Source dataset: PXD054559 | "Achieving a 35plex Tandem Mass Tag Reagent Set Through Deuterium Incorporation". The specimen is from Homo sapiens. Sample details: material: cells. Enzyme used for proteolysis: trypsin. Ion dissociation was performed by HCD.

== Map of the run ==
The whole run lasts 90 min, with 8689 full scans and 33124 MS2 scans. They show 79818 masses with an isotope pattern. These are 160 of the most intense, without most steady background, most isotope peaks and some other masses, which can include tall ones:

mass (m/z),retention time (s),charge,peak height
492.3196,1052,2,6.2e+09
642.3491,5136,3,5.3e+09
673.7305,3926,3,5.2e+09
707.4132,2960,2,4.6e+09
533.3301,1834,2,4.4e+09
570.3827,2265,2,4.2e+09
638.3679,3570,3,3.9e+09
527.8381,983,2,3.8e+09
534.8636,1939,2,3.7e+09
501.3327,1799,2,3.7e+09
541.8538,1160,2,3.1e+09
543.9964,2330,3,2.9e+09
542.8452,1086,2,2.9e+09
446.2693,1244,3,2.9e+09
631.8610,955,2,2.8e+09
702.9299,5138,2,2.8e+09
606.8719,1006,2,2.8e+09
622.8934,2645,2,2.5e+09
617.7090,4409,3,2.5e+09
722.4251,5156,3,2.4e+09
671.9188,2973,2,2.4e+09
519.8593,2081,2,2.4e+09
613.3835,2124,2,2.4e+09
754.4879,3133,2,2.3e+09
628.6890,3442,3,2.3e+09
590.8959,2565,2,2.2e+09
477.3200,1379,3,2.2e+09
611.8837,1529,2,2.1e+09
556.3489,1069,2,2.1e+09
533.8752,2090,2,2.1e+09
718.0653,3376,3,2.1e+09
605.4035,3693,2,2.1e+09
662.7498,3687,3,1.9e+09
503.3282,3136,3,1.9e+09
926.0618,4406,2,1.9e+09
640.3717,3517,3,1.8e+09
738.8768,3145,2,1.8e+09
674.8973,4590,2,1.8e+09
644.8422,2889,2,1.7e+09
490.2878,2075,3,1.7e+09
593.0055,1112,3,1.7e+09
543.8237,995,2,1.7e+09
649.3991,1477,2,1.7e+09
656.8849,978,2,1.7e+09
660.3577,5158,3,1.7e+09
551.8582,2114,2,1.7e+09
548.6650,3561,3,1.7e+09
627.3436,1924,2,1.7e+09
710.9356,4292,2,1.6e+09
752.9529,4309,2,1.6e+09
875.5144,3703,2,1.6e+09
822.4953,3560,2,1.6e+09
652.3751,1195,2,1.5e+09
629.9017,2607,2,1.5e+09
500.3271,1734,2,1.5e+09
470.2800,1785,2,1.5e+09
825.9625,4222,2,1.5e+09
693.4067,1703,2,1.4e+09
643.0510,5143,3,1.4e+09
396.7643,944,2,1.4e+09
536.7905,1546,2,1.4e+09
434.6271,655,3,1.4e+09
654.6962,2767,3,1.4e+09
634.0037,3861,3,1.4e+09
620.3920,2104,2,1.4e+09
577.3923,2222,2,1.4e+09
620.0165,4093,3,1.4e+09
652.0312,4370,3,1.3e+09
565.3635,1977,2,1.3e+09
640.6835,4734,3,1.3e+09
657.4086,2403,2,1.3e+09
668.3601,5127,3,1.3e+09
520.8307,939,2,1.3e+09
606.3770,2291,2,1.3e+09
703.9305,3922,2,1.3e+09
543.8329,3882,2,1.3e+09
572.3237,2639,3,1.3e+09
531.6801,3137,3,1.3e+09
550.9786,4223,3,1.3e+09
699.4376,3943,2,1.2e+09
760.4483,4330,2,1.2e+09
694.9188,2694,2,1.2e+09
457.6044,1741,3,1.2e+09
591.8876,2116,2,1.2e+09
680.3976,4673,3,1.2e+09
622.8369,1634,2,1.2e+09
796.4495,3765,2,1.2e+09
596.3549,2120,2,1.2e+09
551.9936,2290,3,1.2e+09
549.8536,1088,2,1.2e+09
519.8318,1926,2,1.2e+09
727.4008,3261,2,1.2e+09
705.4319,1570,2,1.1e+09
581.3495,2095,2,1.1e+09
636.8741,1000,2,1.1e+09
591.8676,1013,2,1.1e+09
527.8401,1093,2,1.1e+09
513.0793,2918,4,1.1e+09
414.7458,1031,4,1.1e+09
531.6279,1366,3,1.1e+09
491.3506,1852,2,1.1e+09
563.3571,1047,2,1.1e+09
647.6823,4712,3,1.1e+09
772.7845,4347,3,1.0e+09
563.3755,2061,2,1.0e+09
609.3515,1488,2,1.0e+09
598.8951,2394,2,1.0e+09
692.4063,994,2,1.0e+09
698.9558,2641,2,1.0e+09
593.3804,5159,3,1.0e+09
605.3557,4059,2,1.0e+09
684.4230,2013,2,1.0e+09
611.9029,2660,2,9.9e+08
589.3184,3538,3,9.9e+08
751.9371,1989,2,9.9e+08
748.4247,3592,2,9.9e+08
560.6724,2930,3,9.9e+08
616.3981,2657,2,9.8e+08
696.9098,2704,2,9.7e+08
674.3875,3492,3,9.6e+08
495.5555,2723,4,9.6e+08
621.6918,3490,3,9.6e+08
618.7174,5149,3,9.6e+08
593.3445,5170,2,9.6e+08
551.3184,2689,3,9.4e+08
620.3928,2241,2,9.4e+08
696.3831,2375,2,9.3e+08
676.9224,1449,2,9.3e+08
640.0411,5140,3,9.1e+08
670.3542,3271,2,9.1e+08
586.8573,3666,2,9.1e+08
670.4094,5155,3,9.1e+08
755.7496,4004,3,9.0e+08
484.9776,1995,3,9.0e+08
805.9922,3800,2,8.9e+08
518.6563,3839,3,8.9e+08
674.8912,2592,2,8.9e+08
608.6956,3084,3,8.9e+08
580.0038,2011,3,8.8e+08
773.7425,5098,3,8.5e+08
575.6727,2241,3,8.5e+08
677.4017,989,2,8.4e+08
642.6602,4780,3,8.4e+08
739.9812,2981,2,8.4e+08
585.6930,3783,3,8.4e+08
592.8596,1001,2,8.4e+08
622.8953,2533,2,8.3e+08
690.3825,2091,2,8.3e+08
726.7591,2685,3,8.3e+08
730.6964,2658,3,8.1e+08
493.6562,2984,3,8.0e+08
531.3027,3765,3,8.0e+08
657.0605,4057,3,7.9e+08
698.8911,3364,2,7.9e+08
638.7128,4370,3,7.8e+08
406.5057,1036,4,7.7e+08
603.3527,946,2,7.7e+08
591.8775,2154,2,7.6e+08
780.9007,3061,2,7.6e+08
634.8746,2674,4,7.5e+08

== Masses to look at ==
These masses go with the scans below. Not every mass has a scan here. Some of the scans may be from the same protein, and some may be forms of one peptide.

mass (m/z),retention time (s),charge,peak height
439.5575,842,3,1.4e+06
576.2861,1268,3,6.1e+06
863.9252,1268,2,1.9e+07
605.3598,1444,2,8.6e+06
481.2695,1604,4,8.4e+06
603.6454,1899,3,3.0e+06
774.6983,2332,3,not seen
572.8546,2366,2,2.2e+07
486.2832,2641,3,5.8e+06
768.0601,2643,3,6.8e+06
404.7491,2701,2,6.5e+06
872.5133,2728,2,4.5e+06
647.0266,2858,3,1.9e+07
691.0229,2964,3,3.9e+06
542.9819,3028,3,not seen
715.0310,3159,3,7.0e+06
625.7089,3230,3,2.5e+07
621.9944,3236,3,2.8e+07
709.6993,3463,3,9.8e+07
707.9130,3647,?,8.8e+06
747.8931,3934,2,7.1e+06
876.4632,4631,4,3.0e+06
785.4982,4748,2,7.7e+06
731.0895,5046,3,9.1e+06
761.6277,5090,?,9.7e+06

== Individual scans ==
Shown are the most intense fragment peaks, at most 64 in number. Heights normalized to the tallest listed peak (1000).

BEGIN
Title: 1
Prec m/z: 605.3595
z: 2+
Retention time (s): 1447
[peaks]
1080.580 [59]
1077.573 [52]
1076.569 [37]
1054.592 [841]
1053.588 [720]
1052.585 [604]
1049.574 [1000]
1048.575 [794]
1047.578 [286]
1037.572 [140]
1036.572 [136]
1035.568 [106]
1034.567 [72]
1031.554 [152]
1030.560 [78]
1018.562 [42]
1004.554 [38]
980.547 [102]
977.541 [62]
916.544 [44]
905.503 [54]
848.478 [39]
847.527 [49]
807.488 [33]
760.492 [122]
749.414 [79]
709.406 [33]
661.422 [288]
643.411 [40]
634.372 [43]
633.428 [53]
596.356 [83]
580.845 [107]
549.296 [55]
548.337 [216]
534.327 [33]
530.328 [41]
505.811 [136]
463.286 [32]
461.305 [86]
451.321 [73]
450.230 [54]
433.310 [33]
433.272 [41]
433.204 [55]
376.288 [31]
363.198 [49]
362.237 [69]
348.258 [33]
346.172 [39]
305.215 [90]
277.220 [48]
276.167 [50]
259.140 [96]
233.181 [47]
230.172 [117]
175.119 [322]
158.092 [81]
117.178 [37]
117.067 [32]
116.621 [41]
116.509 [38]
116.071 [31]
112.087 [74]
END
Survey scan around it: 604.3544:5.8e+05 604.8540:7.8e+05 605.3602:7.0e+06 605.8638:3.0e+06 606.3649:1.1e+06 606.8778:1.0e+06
Shortlist:
1. [+304.2071]-GVSIVSSTR [very high, 99%]
From: Neuralized-like protein 4 (NEURL4, Q96JN8)
Fragment matches: {"112.087": "R-NH3 immonium", "158.092": "y_1-NH3+", "175.119": "y_1+", "259.140": "y_2-NH3+", "276.167": "y_2+", "305.215": "tag ion", "346.172": "y_3-NH3+", "362.237": "b_1+", "363.198": "y_3+", "433.204": "y_4-NH3+", "433.310": "a_2+", "450.230": "y_4+", "461.305": "b_2+", "530.328": "b_3-H2O+", "548.337": "b_3+", "549.296": "y_5+", "596.356": "precursor-H2O++", "633.428": "a_4+", "643.411": "b_4-H2O+", "661.422": "b_4+", "749.414": "y_7+", "760.492": "b_5+", "847.527": "b_6+", "848.478": "y_8+", "916.544": "b_7-H2O+"}

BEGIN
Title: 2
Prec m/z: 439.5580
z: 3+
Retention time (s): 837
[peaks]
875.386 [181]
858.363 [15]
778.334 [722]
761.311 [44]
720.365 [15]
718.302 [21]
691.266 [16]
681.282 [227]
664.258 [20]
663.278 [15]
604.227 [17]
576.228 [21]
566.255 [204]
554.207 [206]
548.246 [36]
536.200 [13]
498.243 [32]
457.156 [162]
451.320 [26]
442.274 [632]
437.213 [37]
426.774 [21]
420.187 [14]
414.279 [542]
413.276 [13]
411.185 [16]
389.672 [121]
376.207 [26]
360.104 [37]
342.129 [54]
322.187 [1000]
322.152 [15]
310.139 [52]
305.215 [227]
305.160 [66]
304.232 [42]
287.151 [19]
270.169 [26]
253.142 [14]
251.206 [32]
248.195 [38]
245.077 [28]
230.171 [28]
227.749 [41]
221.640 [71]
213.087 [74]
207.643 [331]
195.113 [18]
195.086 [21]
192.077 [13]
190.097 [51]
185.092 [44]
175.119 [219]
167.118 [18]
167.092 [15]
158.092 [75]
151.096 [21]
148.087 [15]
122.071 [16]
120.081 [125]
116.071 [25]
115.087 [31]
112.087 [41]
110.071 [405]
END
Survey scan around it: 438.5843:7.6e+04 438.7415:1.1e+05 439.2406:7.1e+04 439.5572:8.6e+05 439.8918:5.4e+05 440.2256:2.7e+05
Shortlist:
1. [+304.2071]-HPPDEDFR [very high, 99%]
From: RNA-binding protein 12B (RBM12B, Q8IXT5)
Fragment matches: {"110.071": "H immonium", "112.087": "R-NH3 immonium", "120.081": "F immonium", "158.092": "y_1-NH3+", "167.118": "internal PP-CO", "175.119": "y_1+", "185.092": "internal PD-CO", "195.113": "internal PP", "213.087": "internal PD", "221.640": "b_1++", "245.077": "internal DE", "270.169": "b_2++", "305.160": "y_2-NH3+", "305.215": "tag ion", "310.139": "internal PPD", "322.187": "y_2+", "342.129": "internal PDE", "360.104": "internal DED", "376.207": "b_4++", "389.672": "y_6++", "414.279": "a_1+", "420.187": "y_3-NH3+", "437.213": "y_3+", "442.274": "b_1+", "457.156": "internal PDED", "498.243": "b_6++", "548.246": "y_4-H2O+", "554.207": "internal PPDED", "566.255": "y_4+", "604.227": "internal PDEDF", "663.278": "y_5-H2O+", "664.258": "y_5-NH3+", "681.282": "y_5+", "761.311": "y_6-NH3+", "778.334": "y_6+", "858.363": "y_7-NH3+", "875.386": "y_7+"}

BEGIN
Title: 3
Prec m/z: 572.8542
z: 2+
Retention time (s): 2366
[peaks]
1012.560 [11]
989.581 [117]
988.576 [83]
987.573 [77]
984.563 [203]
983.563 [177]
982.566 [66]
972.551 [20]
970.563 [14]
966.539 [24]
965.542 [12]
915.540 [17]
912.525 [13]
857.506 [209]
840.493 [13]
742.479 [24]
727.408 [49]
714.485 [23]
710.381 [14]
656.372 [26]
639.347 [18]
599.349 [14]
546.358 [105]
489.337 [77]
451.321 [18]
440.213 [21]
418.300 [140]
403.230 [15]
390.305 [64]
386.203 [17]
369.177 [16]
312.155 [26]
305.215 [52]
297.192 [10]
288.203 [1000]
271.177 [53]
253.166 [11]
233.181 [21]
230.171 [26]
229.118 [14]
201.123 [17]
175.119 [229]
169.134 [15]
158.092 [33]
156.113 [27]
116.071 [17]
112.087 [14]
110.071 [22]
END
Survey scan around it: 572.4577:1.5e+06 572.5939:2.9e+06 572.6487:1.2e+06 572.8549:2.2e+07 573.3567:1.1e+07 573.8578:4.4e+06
Shortlist:
1. [+304.2071]-IAGPVDIR [very high, 99%]
From: RNA-binding protein 12B (RBM12B, Q8IXT5)
Fragment matches: {"112.087": "R-NH3 immonium", "158.092": "y_1-NH3+", "175.119": "y_1+", "201.123": "internal DI-CO", "229.118": "internal DI", "271.177": "y_2-NH3+", "288.203": "y_2+", "305.215": "tag ion", "312.155": "internal PVD", "369.177": "internal GPVD", "386.203": "y_3-NH3+", "390.305": "a_1+", "403.230": "y_3+", "418.300": "b_1+", "489.337": "b_2+", "546.358": "b_3+", "599.349": "y_5+", "639.347": "y_6-NH3+", "656.372": "y_6+", "710.381": "y_7-NH3+", "714.485": "a_5+", "727.408": "y_7+", "742.479": "b_5+", "857.506": "b_6+"}

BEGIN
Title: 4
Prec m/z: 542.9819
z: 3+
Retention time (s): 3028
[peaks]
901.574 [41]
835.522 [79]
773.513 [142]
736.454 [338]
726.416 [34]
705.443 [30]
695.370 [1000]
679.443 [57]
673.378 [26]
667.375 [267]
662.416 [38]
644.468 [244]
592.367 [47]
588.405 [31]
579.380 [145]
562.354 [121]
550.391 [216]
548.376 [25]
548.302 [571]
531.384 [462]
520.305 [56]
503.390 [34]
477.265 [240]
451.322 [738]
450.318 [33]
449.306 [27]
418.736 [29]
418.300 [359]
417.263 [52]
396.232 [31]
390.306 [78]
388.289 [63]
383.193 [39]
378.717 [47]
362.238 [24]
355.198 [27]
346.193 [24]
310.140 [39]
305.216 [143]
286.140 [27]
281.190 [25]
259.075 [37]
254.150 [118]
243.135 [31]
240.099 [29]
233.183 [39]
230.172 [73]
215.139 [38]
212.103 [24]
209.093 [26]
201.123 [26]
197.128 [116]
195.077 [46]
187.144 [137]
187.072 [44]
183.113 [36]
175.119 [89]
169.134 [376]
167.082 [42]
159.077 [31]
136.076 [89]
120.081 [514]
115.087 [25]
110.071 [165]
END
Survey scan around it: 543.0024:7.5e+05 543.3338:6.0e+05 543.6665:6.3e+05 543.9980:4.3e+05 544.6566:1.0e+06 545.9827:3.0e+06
Shortlist:
1. [+304.2071]-GDAFPVGEVK[+304.2071] [very high, 99%]
From: DNA topoisomerase 3-beta-1 (TOP3B, O95985)
Fragment matches: {"120.081": "F immonium", "159.077": "internal DA-CO", "169.134": "internal PV-CO", "187.072": "internal DA", "197.128": "internal PV", "254.150": "internal PVG", "286.140": "internal VGE", "305.216": "tag ion", "362.238": "b_1+", "383.193": "internal PVGE", "451.322": "y_1+", "477.265": "b_2+", "520.305": "a_3+", "548.302": "b_3+", "550.391": "y_2+", "667.375": "a_4+", "695.370": "b_4+", "736.454": "y_4+", "835.522": "y_5+"}

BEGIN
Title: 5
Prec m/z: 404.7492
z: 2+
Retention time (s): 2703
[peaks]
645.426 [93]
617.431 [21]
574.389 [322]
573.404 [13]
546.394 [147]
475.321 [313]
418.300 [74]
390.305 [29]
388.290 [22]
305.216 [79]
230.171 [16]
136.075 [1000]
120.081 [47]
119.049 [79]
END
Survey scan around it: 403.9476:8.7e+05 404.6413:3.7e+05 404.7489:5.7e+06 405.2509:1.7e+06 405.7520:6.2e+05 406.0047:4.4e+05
Shortlist: no peptide assigned

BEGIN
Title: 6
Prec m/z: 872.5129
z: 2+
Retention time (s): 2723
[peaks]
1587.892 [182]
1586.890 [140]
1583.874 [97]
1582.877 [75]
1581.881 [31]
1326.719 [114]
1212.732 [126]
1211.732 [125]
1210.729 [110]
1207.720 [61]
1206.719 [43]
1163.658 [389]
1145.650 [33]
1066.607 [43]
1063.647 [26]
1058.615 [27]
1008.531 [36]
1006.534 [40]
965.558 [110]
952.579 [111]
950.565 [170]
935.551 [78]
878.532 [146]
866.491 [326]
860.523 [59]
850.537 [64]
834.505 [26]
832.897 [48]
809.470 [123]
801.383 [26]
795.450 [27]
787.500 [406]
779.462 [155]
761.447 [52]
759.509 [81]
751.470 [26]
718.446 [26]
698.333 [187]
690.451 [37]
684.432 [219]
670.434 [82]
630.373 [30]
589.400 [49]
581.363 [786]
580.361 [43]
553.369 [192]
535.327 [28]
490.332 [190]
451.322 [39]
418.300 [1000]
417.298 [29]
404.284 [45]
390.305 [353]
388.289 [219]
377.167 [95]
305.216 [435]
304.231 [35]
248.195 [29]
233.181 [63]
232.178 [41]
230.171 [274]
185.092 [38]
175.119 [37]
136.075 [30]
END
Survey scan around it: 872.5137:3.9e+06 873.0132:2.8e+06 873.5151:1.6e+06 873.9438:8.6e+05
Shortlist:
1. [+304.2071]-LYPTVGK[+304.2071]PSSS [very high, 99%]
From: Mitochondrial fission process protein 1 (MTFP1, Q9UDX5)
Fragment matches: {"136.075": "Y immonium", "185.092": "internal PS", "305.216": "tag ion", "377.167": "y_4+", "390.305": "a_1+", "418.300": "b_1+", "490.332": "internal GK[+304.2071]", "553.369": "a_2+", "581.363": "b_2+", "589.400": "internal VGK[+304.2071]", "684.432": "b_7++", "690.451": "internal TVGK[+304.2071]", "751.470": "a_4+", "761.447": "b_4-H2O+", "779.462": "b_4+", "787.500": "internal PTVGK[+304.2071]", "809.470": "y_5+", "850.537": "a_5+", "860.523": "b_5-H2O+", "866.491": "y_6+", "878.532": "b_5+", "935.551": "b_6+", "965.558": "y_7+", "1066.607": "y_8+", "1145.650": "y_9-H2O+", "1163.658": "y_9+", "1326.719": "y_10+"}

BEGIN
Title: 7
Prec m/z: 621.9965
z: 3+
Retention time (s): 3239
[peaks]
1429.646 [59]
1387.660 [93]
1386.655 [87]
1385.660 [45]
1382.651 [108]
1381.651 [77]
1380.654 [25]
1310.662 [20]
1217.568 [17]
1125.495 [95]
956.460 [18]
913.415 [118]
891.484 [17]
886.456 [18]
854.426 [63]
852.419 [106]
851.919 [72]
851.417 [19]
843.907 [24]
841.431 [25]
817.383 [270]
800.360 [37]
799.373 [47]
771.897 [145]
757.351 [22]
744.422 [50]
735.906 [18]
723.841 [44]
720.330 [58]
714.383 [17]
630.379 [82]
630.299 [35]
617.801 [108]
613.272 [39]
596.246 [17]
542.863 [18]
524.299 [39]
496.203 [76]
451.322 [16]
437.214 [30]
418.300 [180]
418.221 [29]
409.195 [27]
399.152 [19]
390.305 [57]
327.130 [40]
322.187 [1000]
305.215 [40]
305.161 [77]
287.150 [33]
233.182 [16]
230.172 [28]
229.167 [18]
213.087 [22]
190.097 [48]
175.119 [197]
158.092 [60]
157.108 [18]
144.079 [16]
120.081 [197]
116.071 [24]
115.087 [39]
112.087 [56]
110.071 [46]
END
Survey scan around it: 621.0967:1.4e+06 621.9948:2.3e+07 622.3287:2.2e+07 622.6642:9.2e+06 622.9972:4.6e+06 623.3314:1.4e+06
Shortlist:
1. [+304.2071]-LPDNFRPPGEDFR [very high, 99%]
From: RNA-binding protein 12B (RBM12B, Q8IXT5)
Fragment matches: {"112.087": "R-NH3 immonium", "120.081": "F immonium", "157.108": "y_1-H2O+", "158.092": "y_1-NH3+", "175.119": "y_1+", "213.087": "internal PD", "305.161": "y_2-NH3+", "305.215": "tag ion", "322.187": "y_2+", "327.130": "internal PDN", "390.305": "a_1+", "399.152": "internal PGED", "409.195": "y_7++", "418.221": "internal NFR", "418.300": "b_1+", "437.214": "y_3+", "496.203": "internal PPGED", "524.299": "b_6++", "617.801": "y_10++", "630.299": "internal PDNFR", "630.379": "b_3+", "714.383": "b_10++", "720.330": "y_6+", "723.841": "y_12++", "744.422": "b_4+", "771.897": "b_11++", "799.373": "y_7-H2O+", "800.360": "y_7-NH3+", "817.383": "y_7+", "891.484": "b_5+", "956.460": "y_8-NH3+", "1217.568": "y_10-NH3+", "1429.646": "y_12-NH3+"}

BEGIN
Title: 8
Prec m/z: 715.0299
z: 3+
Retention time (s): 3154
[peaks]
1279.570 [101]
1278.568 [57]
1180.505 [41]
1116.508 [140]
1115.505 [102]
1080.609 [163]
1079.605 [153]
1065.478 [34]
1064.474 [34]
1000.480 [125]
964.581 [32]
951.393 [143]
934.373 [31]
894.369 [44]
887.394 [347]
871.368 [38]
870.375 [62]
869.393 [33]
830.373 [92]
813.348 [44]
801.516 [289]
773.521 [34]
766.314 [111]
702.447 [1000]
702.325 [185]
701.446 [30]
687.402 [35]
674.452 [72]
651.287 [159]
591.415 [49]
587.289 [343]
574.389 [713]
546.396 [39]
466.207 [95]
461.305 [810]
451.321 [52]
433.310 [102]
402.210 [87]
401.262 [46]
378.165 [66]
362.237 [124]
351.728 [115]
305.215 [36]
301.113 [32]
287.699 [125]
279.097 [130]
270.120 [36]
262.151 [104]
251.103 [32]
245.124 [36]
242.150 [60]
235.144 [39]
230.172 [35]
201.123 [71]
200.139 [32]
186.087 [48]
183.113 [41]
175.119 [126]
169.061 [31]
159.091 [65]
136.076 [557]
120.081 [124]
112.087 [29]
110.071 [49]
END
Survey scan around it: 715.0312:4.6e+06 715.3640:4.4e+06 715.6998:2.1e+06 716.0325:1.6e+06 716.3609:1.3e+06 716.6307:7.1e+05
Shortlist:
1. [+304.2071]-GVIQVYDLGQDGQGM[+15.9949]SR [very high, 99%]
From: Nuclear pore complex protein Nup155 (NUP155, O75694)
Fragment matches: {"112.087": "R-NH3 immonium", "136.076": "Y immonium", "175.119": "y_1+", "186.087": "internal GQ", "242.150": "internal IQ", "245.124": "y_2-NH3+", "251.103": "internal YD-CO", "262.151": "y_2+", "279.097": "internal YD", "301.113": "internal GQD", "305.215": "tag ion", "362.237": "b_1+", "378.165": "internal VYD", "402.210": "y_4-CH4SO+", "433.310": "a_2+", "461.305": "b_2+", "466.207": "y_4+", "546.396": "a_3+", "574.389": "b_3+", "587.289": "y_6-CH4SO+", "651.287": "y_6+", "674.452": "a_4+", "702.447": "b_4+", "766.314": "y_7+", "773.521": "a_5+", "801.516": "b_5+", "830.373": "y_8-CH4SO+", "887.394": "y_9-CH4SO+", "894.369": "y_8+", "934.373": "y_9-NH3+", "951.393": "y_9+", "964.581": "b_6+", "1000.480": "y_10-CH4SO+", "1064.474": "y_10+", "1065.478": "y_10+ iso1", "1079.605": "b_7+", "1080.609": "b_7+ iso1", "1115.505": "y_11-CH4SO+", "1116.508": "y_11-CH4SO+ iso1", "1278.568": "y_12-CH4SO+"}

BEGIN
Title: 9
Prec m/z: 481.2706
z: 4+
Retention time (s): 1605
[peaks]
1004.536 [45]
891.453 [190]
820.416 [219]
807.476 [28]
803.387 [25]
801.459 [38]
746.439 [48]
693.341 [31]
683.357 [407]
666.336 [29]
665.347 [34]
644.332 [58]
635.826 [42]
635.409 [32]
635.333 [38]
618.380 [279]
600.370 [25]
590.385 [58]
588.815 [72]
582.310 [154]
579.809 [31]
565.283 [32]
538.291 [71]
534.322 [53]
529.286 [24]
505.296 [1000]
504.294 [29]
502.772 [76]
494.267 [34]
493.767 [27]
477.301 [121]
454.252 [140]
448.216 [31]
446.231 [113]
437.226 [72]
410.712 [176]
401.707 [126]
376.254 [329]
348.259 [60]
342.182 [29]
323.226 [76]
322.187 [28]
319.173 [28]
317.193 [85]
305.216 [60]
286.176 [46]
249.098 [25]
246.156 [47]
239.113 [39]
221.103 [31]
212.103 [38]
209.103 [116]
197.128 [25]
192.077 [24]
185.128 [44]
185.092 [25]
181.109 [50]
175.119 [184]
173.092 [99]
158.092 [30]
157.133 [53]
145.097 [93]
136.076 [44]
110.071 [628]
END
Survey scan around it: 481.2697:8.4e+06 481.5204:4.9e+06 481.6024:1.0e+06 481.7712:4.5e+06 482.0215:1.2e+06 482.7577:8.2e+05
Shortlist:
1. [+304.2071]-AELQTALAHTQHAAR [very high, 99%]
From: Golgin subfamily A member 2 (GOLGA2, Q08379)
Fragment matches: {"110.071": "H immonium", "145.097": "internal TA-CO", "157.133": "internal AL-CO", "158.092": "y_1-NH3+", "173.092": "internal TA", "175.119": "y_1+", "181.109": "internal AH-CO", "185.128": "internal AL", "209.103": "internal AH", "221.103": "internal HT-H2O", "239.113": "internal HT", "246.156": "y_2+", "286.176": "internal TAL", "305.216": "tag ion", "317.193": "y_3+", "322.187": "internal LAH", "342.182": "y_6++", "348.259": "a_1+", "376.254": "b_1+", "401.707": "y_7-H2O++", "410.712": "y_7++", "437.226": "y_4-NH3+", "446.231": "y_8++", "454.252": "y_4+", "477.301": "a_2+", "493.767": "y_9-H2O++", "502.772": "y_9++", "505.296": "b_2+", "529.286": "y_10-H2O++", "538.291": "y_10++", "565.283": "y_5-NH3+", "579.809": "y_11-H2O++", "582.310": "y_5+", "588.815": "y_11++", "590.385": "a_3+", "600.370": "b_3-H2O+", "618.380": "b_3+", "644.332": "y_12-NH3++", "665.347": "y_6-H2O+", "666.336": "y_6-NH3+", "683.357": "y_6+", "746.439": "b_4+", "803.387": "y_7-NH3+", "820.416": "y_7+", "891.453": "y_8+", "1004.536": "y_9+"}

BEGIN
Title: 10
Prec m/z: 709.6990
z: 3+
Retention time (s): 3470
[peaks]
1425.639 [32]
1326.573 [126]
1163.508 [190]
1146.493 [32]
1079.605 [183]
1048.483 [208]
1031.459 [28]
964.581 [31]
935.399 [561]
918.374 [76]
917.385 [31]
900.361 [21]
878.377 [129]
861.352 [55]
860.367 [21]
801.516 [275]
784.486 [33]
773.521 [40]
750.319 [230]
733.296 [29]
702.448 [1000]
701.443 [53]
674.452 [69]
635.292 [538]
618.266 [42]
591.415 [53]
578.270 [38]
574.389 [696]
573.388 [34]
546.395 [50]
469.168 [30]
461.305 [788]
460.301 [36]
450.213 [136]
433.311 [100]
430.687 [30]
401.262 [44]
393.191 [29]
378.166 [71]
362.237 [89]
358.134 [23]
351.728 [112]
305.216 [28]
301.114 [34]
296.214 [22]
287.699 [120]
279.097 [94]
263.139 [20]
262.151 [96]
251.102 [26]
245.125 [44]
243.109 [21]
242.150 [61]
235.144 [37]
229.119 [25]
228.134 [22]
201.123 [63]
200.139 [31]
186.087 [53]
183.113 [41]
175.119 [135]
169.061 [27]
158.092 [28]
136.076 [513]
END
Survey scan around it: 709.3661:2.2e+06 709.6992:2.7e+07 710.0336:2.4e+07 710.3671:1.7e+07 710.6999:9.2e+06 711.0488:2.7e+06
Compared with scan 8, the neutral mass is about 15.99 Da lighter. Recurring here: scan 8's b_2+, b_3+, b_4+, b_5+, b_6+, b_7+, y_1+ and y_2+. Moved by the same mass: scan 8's y_4+ to 450.213, y_6+ to 635.292, y_7+ to 750.319, y_8+ to 878.377, y_9+ to 935.399.
Shortlist:
1. [+304.2071]-GVIQVYDLGQDGQGMSR [very high, 99%]
From: Nuclear pore complex protein Nup155 (NUP155, O75694)
Fragment matches: {"136.076": "Y immonium", "158.092": "y_1-NH3+", "175.119": "y_1+", "186.087": "internal GQ", "200.139": "internal QV-CO", "201.123": "internal DL-CO", "228.134": "internal QV", "229.119": "internal DL", "235.144": "internal VY-CO", "242.150": "internal IQ", "243.109": "internal GQG", "245.125": "y_2-NH3+", "251.102": "internal YD-CO", "262.151": "y_2+", "263.139": "internal VY", "279.097": "internal YD", "301.114": "internal GQD", "305.216": "tag ion", "358.134": "internal GQDG", "362.237": "b_1+", "378.166": "internal VYD", "393.191": "y_3+", "430.687": "y_8-H2O++", "433.311": "a_2+", "450.213": "y_4+", "461.305": "b_2+", "546.395": "a_3+", "574.389": "b_3+", "578.270": "y_5+", "618.266": "y_6-NH3+", "635.292": "y_6+", "674.452": "a_4+", "702.448": "b_4+", "733.296": "y_7-NH3+", "750.319": "y_7+", "773.521": "a_5+", "784.486": "b_5-NH3+", "801.516": "b_5+", "860.367": "y_8-H2O+", "861.352": "y_8-NH3+", "878.377": "y_8+", "917.385": "y_9-H2O+", "918.374": "y_9-NH3+", "935.399": "y_9+", "964.581": "b_6+", "1031.459": "y_10-NH3+", "1048.483": "y_10+", "1079.605": "b_7+", "1146.493": "y_11-NH3+", "1163.508": "y_11+", "1326.573": "y_12+", "1425.639": "y_13+"}

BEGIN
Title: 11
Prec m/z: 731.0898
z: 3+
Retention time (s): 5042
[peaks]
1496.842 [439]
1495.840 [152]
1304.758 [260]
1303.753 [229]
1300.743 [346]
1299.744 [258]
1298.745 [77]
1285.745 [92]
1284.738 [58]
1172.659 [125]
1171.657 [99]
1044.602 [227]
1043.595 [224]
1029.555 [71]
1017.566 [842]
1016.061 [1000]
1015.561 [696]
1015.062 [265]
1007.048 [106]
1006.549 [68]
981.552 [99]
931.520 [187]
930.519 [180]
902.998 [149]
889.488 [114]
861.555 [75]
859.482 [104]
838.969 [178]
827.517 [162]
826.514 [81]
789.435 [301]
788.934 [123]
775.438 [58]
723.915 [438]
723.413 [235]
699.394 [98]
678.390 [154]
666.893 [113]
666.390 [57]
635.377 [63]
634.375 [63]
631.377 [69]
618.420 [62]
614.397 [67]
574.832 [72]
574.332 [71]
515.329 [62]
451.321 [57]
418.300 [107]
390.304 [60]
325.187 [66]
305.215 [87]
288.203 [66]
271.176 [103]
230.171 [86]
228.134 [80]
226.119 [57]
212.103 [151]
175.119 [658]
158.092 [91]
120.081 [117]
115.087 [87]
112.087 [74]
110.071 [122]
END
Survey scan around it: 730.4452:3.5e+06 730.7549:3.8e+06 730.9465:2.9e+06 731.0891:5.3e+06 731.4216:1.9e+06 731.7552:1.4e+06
Shortlist:
1. [+304.2071]-SFRPNLQLANMVQVIR isolated at M+1 [very high, 99%]
From: E3 ubiquitin-protein ligase TRIM41 (TRIM41, Q8WV44)
Fragment matches: {"112.087": "R-NH3 immonium", "120.081": "F immonium", "158.092": "y_1-NH3+", "175.119": "y_1+", "271.176": "y_2-NH3+", "288.203": "y_2+", "305.215": "tag ion", "325.187": "internal PNL", "515.329": "y_4+", "574.332": "b_7++", "574.832": "b_7++ iso1", "614.397": "y_5+", "666.390": "b_9++", "666.893": "b_9++ iso1", "678.390": "b_3-NH3+", "723.413": "b_10++", "723.915": "b_10++ iso1", "775.438": "b_4-NH3+", "788.934": "b_11++", "789.435": "b_11++ iso1", "859.482": "y_7+", "889.488": "b_5-NH3+", "930.519": "y_8+", "931.520": "y_8+ iso1", "1043.595": "y_9+", "1044.602": "y_9+ iso1", "1171.657": "y_10+", "1172.659": "y_10+ iso1", "1284.738": "y_11+", "1285.745": "y_11+ iso1", "1495.840": "y_13+", "1496.842": "y_13+ iso1"}

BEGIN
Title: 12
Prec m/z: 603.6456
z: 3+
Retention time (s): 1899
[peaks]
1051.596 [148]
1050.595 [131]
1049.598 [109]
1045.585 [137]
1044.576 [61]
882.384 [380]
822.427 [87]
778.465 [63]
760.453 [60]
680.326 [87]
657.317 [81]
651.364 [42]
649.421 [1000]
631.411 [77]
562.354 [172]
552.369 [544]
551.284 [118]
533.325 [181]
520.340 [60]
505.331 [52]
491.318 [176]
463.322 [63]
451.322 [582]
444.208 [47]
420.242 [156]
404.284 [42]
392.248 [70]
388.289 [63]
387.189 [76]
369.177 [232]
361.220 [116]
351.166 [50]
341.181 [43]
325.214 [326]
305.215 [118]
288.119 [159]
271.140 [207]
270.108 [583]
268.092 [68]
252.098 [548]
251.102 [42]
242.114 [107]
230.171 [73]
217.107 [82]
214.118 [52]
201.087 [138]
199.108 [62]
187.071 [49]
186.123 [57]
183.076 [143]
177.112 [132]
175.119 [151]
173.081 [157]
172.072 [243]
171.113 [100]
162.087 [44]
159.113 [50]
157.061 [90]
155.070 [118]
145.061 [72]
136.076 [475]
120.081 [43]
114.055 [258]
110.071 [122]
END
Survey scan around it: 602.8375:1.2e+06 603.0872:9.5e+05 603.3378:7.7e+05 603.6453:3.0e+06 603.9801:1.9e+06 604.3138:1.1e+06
Shortlist:
1. [+42.0106]-ASSVGNVADSTEPTK[+304.2071] [very high, 99%]
From: UDP-N-acetylglucosamine--peptide N-acetylglucosaminyltransferase 110 kDa subunit (OGT, O15294)
Fragment matches: {"114.055": "b_1+", "171.113": "internal VA", "172.072": "internal GN", "183.076": "b_2-H2O+", "186.123": "internal NV-CO", "187.071": "internal AD", "199.108": "internal PT", "201.087": "b_2+", "214.118": "internal NV", "270.108": "b_3-H2O+", "271.140": "internal VGN", "288.119": "b_3+", "305.215": "tag ion", "325.214": "y_3++", "369.177": "b_4-H2O+", "387.189": "b_4+", "444.208": "b_5+", "451.322": "y_1+", "552.369": "y_2+", "631.411": "y_3-H2O+", "649.421": "y_3+", "657.317": "b_7+", "760.453": "y_4-H2O+", "778.465": "y_4+"}

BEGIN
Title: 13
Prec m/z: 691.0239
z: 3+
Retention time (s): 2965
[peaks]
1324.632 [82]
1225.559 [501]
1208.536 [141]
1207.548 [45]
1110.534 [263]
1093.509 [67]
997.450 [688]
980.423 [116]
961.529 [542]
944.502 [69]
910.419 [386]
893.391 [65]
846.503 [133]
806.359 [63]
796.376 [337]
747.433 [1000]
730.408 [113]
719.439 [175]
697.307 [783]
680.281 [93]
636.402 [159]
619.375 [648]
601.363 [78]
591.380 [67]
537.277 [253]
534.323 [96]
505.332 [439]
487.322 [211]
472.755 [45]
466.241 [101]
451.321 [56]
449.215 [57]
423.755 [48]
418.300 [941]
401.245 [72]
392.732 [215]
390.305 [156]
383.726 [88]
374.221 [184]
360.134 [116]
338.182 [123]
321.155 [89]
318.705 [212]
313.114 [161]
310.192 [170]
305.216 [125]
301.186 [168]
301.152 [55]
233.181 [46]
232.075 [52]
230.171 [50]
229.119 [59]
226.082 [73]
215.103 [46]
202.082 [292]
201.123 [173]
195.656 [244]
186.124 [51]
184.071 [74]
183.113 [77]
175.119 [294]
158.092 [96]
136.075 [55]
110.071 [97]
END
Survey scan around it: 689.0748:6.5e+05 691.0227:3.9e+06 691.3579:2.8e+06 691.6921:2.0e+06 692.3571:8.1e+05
Shortlist:
1. [+304.2071]-ISNQVDLSNVC[+57.0215]AQYR [very high, 99%]
From: Nuclear pore complex protein Nup155 (NUP155, O75694)
Fragment matches: {"136.075": "Y immonium", "158.092": "y_1-NH3+", "175.119": "y_1+", "183.113": "internal LS-H2O", "184.071": "internal SN-H2O", "201.123": "internal LS", "202.082": "internal SN", "215.103": "internal VD", "229.119": "internal DL", "232.075": "internal C[+57.0215]A", "301.152": "internal SNV", "305.216": "tag ion", "321.155": "y_2-NH3+", "338.182": "y_2+", "360.134": "internal C[+57.0215]AQ", "390.305": "a_1+", "418.300": "b_1+", "449.215": "y_3-NH3+", "466.241": "y_3+", "487.322": "b_2-H2O+", "505.332": "b_2+", "537.277": "y_4+", "591.380": "a_3+", "601.363": "b_3-H2O+", "619.375": "b_3+", "680.281": "y_5-NH3+", "697.307": "y_5+", "719.439": "a_4+", "730.408": "b_4-NH3+", "747.433": "b_4+", "796.376": "y_6+", "846.503": "b_5+", "893.391": "y_7-NH3+", "910.419": "y_7+", "944.502": "b_6-NH3+", "961.529": "b_6+", "980.423": "y_8-NH3+", "997.450": "y_8+", "1093.509": "y_9-NH3+", "1110.534": "y_9+", "1207.548": "y_10-H2O+", "1208.536": "y_10-NH3+", "1225.559": "y_10+", "1324.632": "y_11+"}

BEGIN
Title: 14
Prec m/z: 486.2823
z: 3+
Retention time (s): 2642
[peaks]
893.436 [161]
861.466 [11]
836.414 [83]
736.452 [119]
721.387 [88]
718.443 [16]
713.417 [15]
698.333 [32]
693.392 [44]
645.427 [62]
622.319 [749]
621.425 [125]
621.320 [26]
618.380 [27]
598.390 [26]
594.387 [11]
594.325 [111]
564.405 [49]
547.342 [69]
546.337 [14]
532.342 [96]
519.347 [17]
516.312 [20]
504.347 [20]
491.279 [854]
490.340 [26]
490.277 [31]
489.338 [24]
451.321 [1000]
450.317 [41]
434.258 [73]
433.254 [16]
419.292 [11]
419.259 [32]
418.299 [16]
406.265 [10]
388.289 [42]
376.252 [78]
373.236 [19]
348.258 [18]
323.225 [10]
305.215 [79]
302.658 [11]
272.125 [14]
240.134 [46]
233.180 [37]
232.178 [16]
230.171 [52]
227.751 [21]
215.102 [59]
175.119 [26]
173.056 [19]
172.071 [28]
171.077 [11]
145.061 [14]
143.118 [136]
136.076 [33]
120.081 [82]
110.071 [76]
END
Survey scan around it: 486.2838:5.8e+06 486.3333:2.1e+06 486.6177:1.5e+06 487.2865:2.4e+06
Shortlist:
1. [+304.2071]-ADMVDGIK[+304.2071] [very high, 99%]
From: Neuralized-like protein 4 (NEURL4, Q96JN8)
Fragment matches: {"145.061": "internal DG-CO", "173.056": "internal DG", "215.102": "internal VD", "272.125": "internal VDG", "305.215": "tag ion", "348.258": "a_1+", "376.252": "b_1+", "451.321": "y_1+", "491.279": "b_2+", "564.405": "y_2+", "594.325": "a_3+", "621.425": "y_3+", "622.319": "b_3+", "693.392": "a_4+", "718.443": "y_4-H2O+", "721.387": "b_4+", "736.452": "y_4+", "836.414": "b_5+", "893.436": "b_6+"}

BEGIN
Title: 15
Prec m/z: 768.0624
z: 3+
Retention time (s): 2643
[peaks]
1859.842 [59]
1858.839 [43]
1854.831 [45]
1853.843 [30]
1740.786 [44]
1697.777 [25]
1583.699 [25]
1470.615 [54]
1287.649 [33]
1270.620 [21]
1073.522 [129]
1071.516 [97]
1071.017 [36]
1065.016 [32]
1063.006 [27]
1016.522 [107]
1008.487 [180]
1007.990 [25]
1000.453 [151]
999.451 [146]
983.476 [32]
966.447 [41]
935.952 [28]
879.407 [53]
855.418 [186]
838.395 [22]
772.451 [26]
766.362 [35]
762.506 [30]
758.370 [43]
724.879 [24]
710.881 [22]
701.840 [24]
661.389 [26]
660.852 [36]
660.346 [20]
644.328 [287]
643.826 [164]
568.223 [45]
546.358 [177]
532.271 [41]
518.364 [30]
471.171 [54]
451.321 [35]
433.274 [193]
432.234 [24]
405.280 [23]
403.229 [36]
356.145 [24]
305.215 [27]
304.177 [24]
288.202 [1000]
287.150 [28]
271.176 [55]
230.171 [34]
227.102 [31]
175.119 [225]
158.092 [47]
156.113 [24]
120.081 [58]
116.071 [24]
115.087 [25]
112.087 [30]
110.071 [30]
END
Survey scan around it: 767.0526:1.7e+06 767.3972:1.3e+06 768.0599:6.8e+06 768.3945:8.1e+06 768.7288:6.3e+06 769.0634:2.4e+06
Shortlist:
1. [+304.2071]-QLPEEDFRQPPEEDLR [very high, 99%]
From: RNA-binding protein 12B (RBM12B, Q8IXT5)
Fragment matches: {"112.087": "R-NH3 immonium", "120.081": "F immonium", "158.092": "y_1-NH3+", "175.119": "y_1+", "227.102": "internal PE", "271.176": "y_2-NH3+", "288.202": "y_2+", "304.177": "internal FR", "305.215": "tag ion", "356.145": "internal PEE", "403.229": "y_3+", "405.280": "a_1+", "432.234": "internal FRQ", "433.274": "b_1+", "471.171": "internal PEED", "518.364": "a_2+", "532.271": "y_4+", "546.358": "b_2+", "568.223": "internal PPEED", "643.826": "y_10++", "660.346": "b_8++", "758.370": "y_6+", "772.451": "b_4+", "838.395": "y_7-NH3+", "855.418": "y_7+", "966.447": "y_8-NH3+", "983.476": "y_8+", "1007.990": "b_14++", "1016.522": "b_6+"}

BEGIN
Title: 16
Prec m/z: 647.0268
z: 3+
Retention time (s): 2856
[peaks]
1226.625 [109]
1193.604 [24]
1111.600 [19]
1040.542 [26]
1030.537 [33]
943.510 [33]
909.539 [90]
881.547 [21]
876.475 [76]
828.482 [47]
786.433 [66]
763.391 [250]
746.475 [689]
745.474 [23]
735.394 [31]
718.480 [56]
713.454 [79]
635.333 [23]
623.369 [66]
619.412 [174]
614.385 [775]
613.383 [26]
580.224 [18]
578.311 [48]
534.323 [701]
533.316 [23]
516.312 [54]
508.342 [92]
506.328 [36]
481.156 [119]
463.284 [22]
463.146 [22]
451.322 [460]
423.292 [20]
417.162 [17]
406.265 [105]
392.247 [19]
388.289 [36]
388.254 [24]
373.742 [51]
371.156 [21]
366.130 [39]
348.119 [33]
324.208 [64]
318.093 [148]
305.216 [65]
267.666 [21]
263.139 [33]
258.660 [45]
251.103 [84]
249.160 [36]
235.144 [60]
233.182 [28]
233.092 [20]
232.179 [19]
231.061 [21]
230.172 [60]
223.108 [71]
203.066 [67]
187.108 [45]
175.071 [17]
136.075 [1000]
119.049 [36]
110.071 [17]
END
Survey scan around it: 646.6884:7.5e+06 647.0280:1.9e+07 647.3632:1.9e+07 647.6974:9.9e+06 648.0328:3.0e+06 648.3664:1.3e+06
Shortlist:
1. [+304.2071]-TQIVYSDDVYK[+304.2071] [very high, 99%]
From: Negative elongation factor E (NELFE, P18615)
Fragment matches: {"136.075": "Y immonium", "175.071": "internal SD-CO", "203.066": "internal SD", "223.108": "internal YS-CO", "231.061": "internal DD", "233.092": "internal YS-H2O", "235.144": "internal VY-CO", "251.103": "internal YS", "263.139": "internal VY", "305.216": "tag ion", "318.093": "internal SDD", "348.119": "internal YSD-H2O", "366.130": "internal YSD", "406.265": "b_1+", "417.162": "internal SDDV", "451.322": "y_1+", "481.156": "internal YSDD", "506.328": "a_2+", "516.312": "b_2-H2O+", "534.323": "b_2+", "614.385": "y_2+", "619.412": "a_3+", "713.454": "y_3+", "718.480": "a_4+", "746.475": "b_4+", "828.482": "y_4+", "881.547": "a_5+", "909.539": "b_5+", "943.510": "y_5+", "1030.537": "y_6+", "1111.600": "b_7+", "1193.604": "y_7+", "1226.625": "b_8+"}

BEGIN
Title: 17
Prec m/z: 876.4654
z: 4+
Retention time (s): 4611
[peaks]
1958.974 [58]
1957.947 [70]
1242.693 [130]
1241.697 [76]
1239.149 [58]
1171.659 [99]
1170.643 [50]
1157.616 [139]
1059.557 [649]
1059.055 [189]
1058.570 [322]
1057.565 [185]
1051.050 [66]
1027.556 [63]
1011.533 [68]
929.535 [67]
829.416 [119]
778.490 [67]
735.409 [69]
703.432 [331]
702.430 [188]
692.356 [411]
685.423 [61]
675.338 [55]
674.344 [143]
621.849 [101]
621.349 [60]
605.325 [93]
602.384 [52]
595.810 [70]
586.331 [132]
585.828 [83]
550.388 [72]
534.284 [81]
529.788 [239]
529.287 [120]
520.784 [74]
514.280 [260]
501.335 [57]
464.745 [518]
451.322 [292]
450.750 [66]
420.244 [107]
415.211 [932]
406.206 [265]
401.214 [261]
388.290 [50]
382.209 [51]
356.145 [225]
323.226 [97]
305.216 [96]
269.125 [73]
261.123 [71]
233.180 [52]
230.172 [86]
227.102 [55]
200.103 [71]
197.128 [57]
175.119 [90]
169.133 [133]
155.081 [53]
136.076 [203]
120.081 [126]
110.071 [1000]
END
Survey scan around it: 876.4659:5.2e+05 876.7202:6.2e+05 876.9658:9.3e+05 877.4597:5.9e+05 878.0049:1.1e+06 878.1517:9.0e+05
Shortlist:
1. [+304.2071]-N[+0.9840]NASHVVYPVPGNLEEEEWVRPVMK[+304.2071] [moderate, 80%]
2. [+304.2071]-NN[+0.9840]ASHVVYPVPGNLEEEEWVRPVMK[+304.2071] [very low, 10%]
From: SWI/SNF complex subunit SMARCC2 (SMARCC2, Q8TAQ2)
Fragment matches, assuming the first: {"110.071": "H immonium", "136.076": "Y immonium", "155.081": "internal PG", "169.133": "internal PV-CO", "197.128": "internal PV", "261.123": "internal YP", "269.125": "internal PGN", "305.216": "tag ion", "382.209": "internal PGNL", "406.206": "b_5-H2O++", "415.211": "b_5++", "420.244": "b_1+", "451.322": "y_1+", "464.745": "b_6++", "514.280": "b_7++", "534.284": "b_2+", "595.810": "b_8++", "605.325": "b_3+", "674.344": "b_4-H2O+", "675.338": "b_4-NH3+", "692.356": "b_4+", "778.490": "y_4+", "829.416": "b_5+", "1027.556": "b_7+", "1059.055": "y_15++"}

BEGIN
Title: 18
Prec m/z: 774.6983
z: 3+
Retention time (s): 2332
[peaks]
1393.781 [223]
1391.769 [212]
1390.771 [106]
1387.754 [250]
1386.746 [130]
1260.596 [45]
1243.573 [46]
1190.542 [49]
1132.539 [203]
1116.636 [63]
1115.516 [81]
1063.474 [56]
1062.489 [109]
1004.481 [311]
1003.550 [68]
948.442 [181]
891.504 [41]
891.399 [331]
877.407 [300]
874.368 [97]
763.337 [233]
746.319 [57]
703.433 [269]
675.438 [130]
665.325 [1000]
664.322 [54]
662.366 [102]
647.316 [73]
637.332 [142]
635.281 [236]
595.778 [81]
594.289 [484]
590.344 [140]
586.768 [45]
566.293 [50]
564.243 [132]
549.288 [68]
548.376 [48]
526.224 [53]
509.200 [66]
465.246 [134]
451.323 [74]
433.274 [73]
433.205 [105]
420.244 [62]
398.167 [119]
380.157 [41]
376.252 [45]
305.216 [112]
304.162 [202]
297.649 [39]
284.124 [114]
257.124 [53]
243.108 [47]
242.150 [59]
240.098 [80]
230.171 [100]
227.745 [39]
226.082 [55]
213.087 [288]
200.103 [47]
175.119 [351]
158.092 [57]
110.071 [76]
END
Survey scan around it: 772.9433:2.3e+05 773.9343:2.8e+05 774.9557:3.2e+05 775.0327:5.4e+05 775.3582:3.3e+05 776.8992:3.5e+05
Shortlist:
1. [+304.2071]-C[+57.0215]EAPDANQQLQQAMEER [very high, 99%]
From: Golgin subfamily A member 2 (GOLGA2, Q08379)
Fragment matches: {"158.092": "y_1-NH3+", "175.119": "y_1+", "200.103": "internal QA", "213.087": "internal PD", "242.150": "internal QL", "243.108": "internal NQ", "257.124": "internal QQ", "284.124": "internal APD", "304.162": "y_2+", "305.216": "tag ion", "398.167": "internal PDAN", "433.205": "y_3+", "465.246": "b_1+", "526.224": "internal PDANQ", "564.243": "y_4+", "566.293": "a_2+", "594.289": "b_2+", "635.281": "y_5+", "637.332": "a_3+", "647.316": "b_3-H2O+", "665.325": "b_3+", "746.319": "y_6-NH3+", "763.337": "y_6+", "874.368": "y_7-NH3+", "877.407": "b_5+", "891.399": "y_7+", "948.442": "b_6+", "1004.481": "y_8+", "1062.489": "b_7+", "1115.516": "y_9-NH3+", "1132.539": "y_9+", "1190.542": "b_8+", "1243.573": "y_10-NH3+", "1260.596": "y_10+"}

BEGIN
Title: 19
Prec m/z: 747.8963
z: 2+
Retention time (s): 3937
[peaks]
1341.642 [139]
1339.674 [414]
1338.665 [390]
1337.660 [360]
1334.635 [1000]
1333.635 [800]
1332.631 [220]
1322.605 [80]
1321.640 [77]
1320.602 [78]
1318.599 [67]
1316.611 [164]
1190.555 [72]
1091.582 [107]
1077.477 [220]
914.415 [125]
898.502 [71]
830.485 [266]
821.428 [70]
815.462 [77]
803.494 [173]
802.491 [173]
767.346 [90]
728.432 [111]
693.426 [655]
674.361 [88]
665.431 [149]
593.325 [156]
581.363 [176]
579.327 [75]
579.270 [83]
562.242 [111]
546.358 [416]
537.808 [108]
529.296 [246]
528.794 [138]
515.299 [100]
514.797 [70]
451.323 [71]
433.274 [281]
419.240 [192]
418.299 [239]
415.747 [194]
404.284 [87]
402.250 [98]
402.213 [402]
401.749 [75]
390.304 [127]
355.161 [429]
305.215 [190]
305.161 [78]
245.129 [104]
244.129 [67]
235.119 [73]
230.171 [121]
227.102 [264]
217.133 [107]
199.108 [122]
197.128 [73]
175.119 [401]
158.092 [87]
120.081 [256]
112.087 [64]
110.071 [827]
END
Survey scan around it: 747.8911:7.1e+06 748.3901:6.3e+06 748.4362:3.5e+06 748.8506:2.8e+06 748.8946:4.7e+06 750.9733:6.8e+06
Shortlist:
1. [+304.2071]-LYFSTC[+57.0215]PFR [high, 90%]
From: Nuclear pore complex protein Nup155 (NUP155, O75694)
Fragment matches: {"112.087": "R-NH3 immonium", "120.081": "F immonium", "158.092": "y_1-NH3+", "175.119": "y_1+", "305.161": "y_2-NH3+", "305.215": "tag ion", "390.304": "a_1+", "402.213": "y_3-NH3+", "418.299": "b_1+", "419.240": "y_3+", "562.242": "y_4-NH3+", "579.270": "y_4+", "581.363": "b_2+", "728.432": "b_3+", "767.346": "y_6+", "815.462": "b_4+", "898.502": "b_5-H2O+", "914.415": "y_7+", "1077.477": "y_8+"}

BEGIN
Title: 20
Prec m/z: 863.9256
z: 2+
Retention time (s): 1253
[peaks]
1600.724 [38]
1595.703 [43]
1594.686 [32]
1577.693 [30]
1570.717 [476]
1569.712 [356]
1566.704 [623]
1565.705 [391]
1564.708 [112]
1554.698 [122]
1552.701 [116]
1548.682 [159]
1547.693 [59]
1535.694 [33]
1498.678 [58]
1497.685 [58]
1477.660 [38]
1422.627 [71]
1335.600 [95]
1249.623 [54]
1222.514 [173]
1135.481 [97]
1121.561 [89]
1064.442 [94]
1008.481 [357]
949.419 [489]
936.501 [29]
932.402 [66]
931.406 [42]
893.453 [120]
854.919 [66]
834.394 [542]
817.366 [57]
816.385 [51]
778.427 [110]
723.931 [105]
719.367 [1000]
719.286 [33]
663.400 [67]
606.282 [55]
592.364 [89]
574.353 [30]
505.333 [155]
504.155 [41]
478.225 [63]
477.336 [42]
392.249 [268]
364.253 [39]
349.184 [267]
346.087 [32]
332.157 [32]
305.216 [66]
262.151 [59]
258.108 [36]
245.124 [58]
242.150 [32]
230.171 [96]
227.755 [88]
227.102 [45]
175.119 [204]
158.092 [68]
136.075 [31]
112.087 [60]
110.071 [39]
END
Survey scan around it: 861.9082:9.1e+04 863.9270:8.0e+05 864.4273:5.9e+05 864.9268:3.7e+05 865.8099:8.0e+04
Shortlist:
1. [+304.2071]-SISADDDLQESSR [very high, 99%]
From: Negative elongation factor E (NELFE, P18615)
Fragment matches: {"112.087": "R-NH3 immonium", "158.092": "y_1-NH3+", "175.119": "y_1+", "242.150": "internal LQ", "245.124": "y_2-NH3+", "258.108": "internal QE", "262.151": "y_2+", "305.216": "tag ion", "332.157": "y_3-NH3+", "346.087": "internal DDD", "349.184": "y_3+", "364.253": "a_1+", "392.249": "b_1+", "477.336": "a_2+", "478.225": "y_4+", "505.333": "b_2+", "574.353": "b_3-H2O+", "592.364": "b_3+", "606.282": "y_5+", "663.400": "b_4+", "719.367": "y_6+", "778.427": "b_5+", "816.385": "y_7-H2O+", "817.366": "y_7-NH3+", "834.394": "y_7+", "854.919": "precursor-H2O++", "893.453": "b_6+", "931.406": "y_8-H2O+", "932.402": "y_8-NH3+", "949.419": "y_8+", "1008.481": "b_7+", "1064.442": "y_9+", "1121.561": "b_8+", "1135.481": "y_10+", "1222.514": "y_11+", "1249.623": "b_9+", "1335.600": "y_12+", "1535.694": "b_12-NH3+"}

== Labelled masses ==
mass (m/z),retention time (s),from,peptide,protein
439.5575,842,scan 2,[+304.2071]-HPPDEDFR,RBM12B
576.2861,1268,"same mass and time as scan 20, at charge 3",[+304.2071]-SISADDDLQESSR,NELFE
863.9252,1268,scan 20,[+304.2071]-SISADDDLQESSR,NELFE
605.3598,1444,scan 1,[+304.2071]-GVSIVSSTR,NEURL4
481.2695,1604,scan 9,[+304.2071]-AELQTALAHTQHAAR,GOLGA2
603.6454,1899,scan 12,[+42.0106]-ASSVGNVADSTEPTK[+304.2071],OGT
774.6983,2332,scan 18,[+304.2071]-C[+57.0215]EAPDANQQLQQAMEER,GOLGA2
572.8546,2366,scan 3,[+304.2071]-IAGPVDIR,RBM12B
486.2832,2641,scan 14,[+304.2071]-ADMVDGIK[+304.2071],NEURL4
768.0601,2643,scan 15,[+304.2071]-QLPEEDFRQPPEEDLR,RBM12B
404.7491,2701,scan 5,unknown,-
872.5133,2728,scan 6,[+304.2071]-LYPTVGK[+304.2071]PSSS,MTFP1
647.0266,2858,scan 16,[+304.2071]-TQIVYSDDVYK[+304.2071],NELFE
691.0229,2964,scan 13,[+304.2071]-ISNQVDLSNVC[+57.0215]AQYR,NUP155
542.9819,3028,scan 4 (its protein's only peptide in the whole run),[+304.2071]-GDAFPVGEVK[+304.2071],TOP3B (rests on one peptide)
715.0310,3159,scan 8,[+304.2071]-GVIQVYDLGQDGQGM[+15.9949]SR,NUP155
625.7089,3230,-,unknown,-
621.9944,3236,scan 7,[+304.2071]-LPDNFRPPGEDFR,RBM12B
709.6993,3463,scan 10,[+304.2071]-GVIQVYDLGQDGQGMSR,NUP155
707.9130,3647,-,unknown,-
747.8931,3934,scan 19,[+304.2071]-LYFSTC[+57.0215]PFR,NUP155
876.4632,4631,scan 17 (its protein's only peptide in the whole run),[+304.2071]-N[+0.9840]NASHVVYPVPGNLEEEEWVRPVMK[+304.2071] (site uncertain),SMARCC2 (rests on one peptide)
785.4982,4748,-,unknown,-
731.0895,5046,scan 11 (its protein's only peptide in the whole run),[+304.2071]-SFRPNLQLANMVQVIR isolated at M+1,TRIM41 (rests on one peptide)
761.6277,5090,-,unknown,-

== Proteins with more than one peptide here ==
- Scans 1 and 14: 2 peptides of Neuralized-like protein 4 (NEURL4, Q96JN8). These scans cover residues 1080-1088 and 1313-1320 of its 1562 residues.
- Scans 2, 3, 7 and 15: 4 peptides of RNA-binding protein 12B (RBM12B, Q8IXT5). These scans cover residues 13-20, 645-660, 805-812 and 861-873 of its 1001 residues.
- Scans 8, 10, 13 and 19: 3 peptides of Nuclear pore complex protein Nup155 (NUP155, O75694). These scans cover residues 298-314, 368-376 and 907-921 of its 1391 residues.
- Scans 9 and 18: 2 peptides of Golgin subfamily A member 2 (GOLGA2, Q08379). These scans cover residues 231-245 and 356-372 of its 1002 residues.
- Scans 16 and 20: 2 peptides of Negative elongation factor E (NELFE, P18615). These scans cover residues 113-125 and 363-373 of its 380 residues.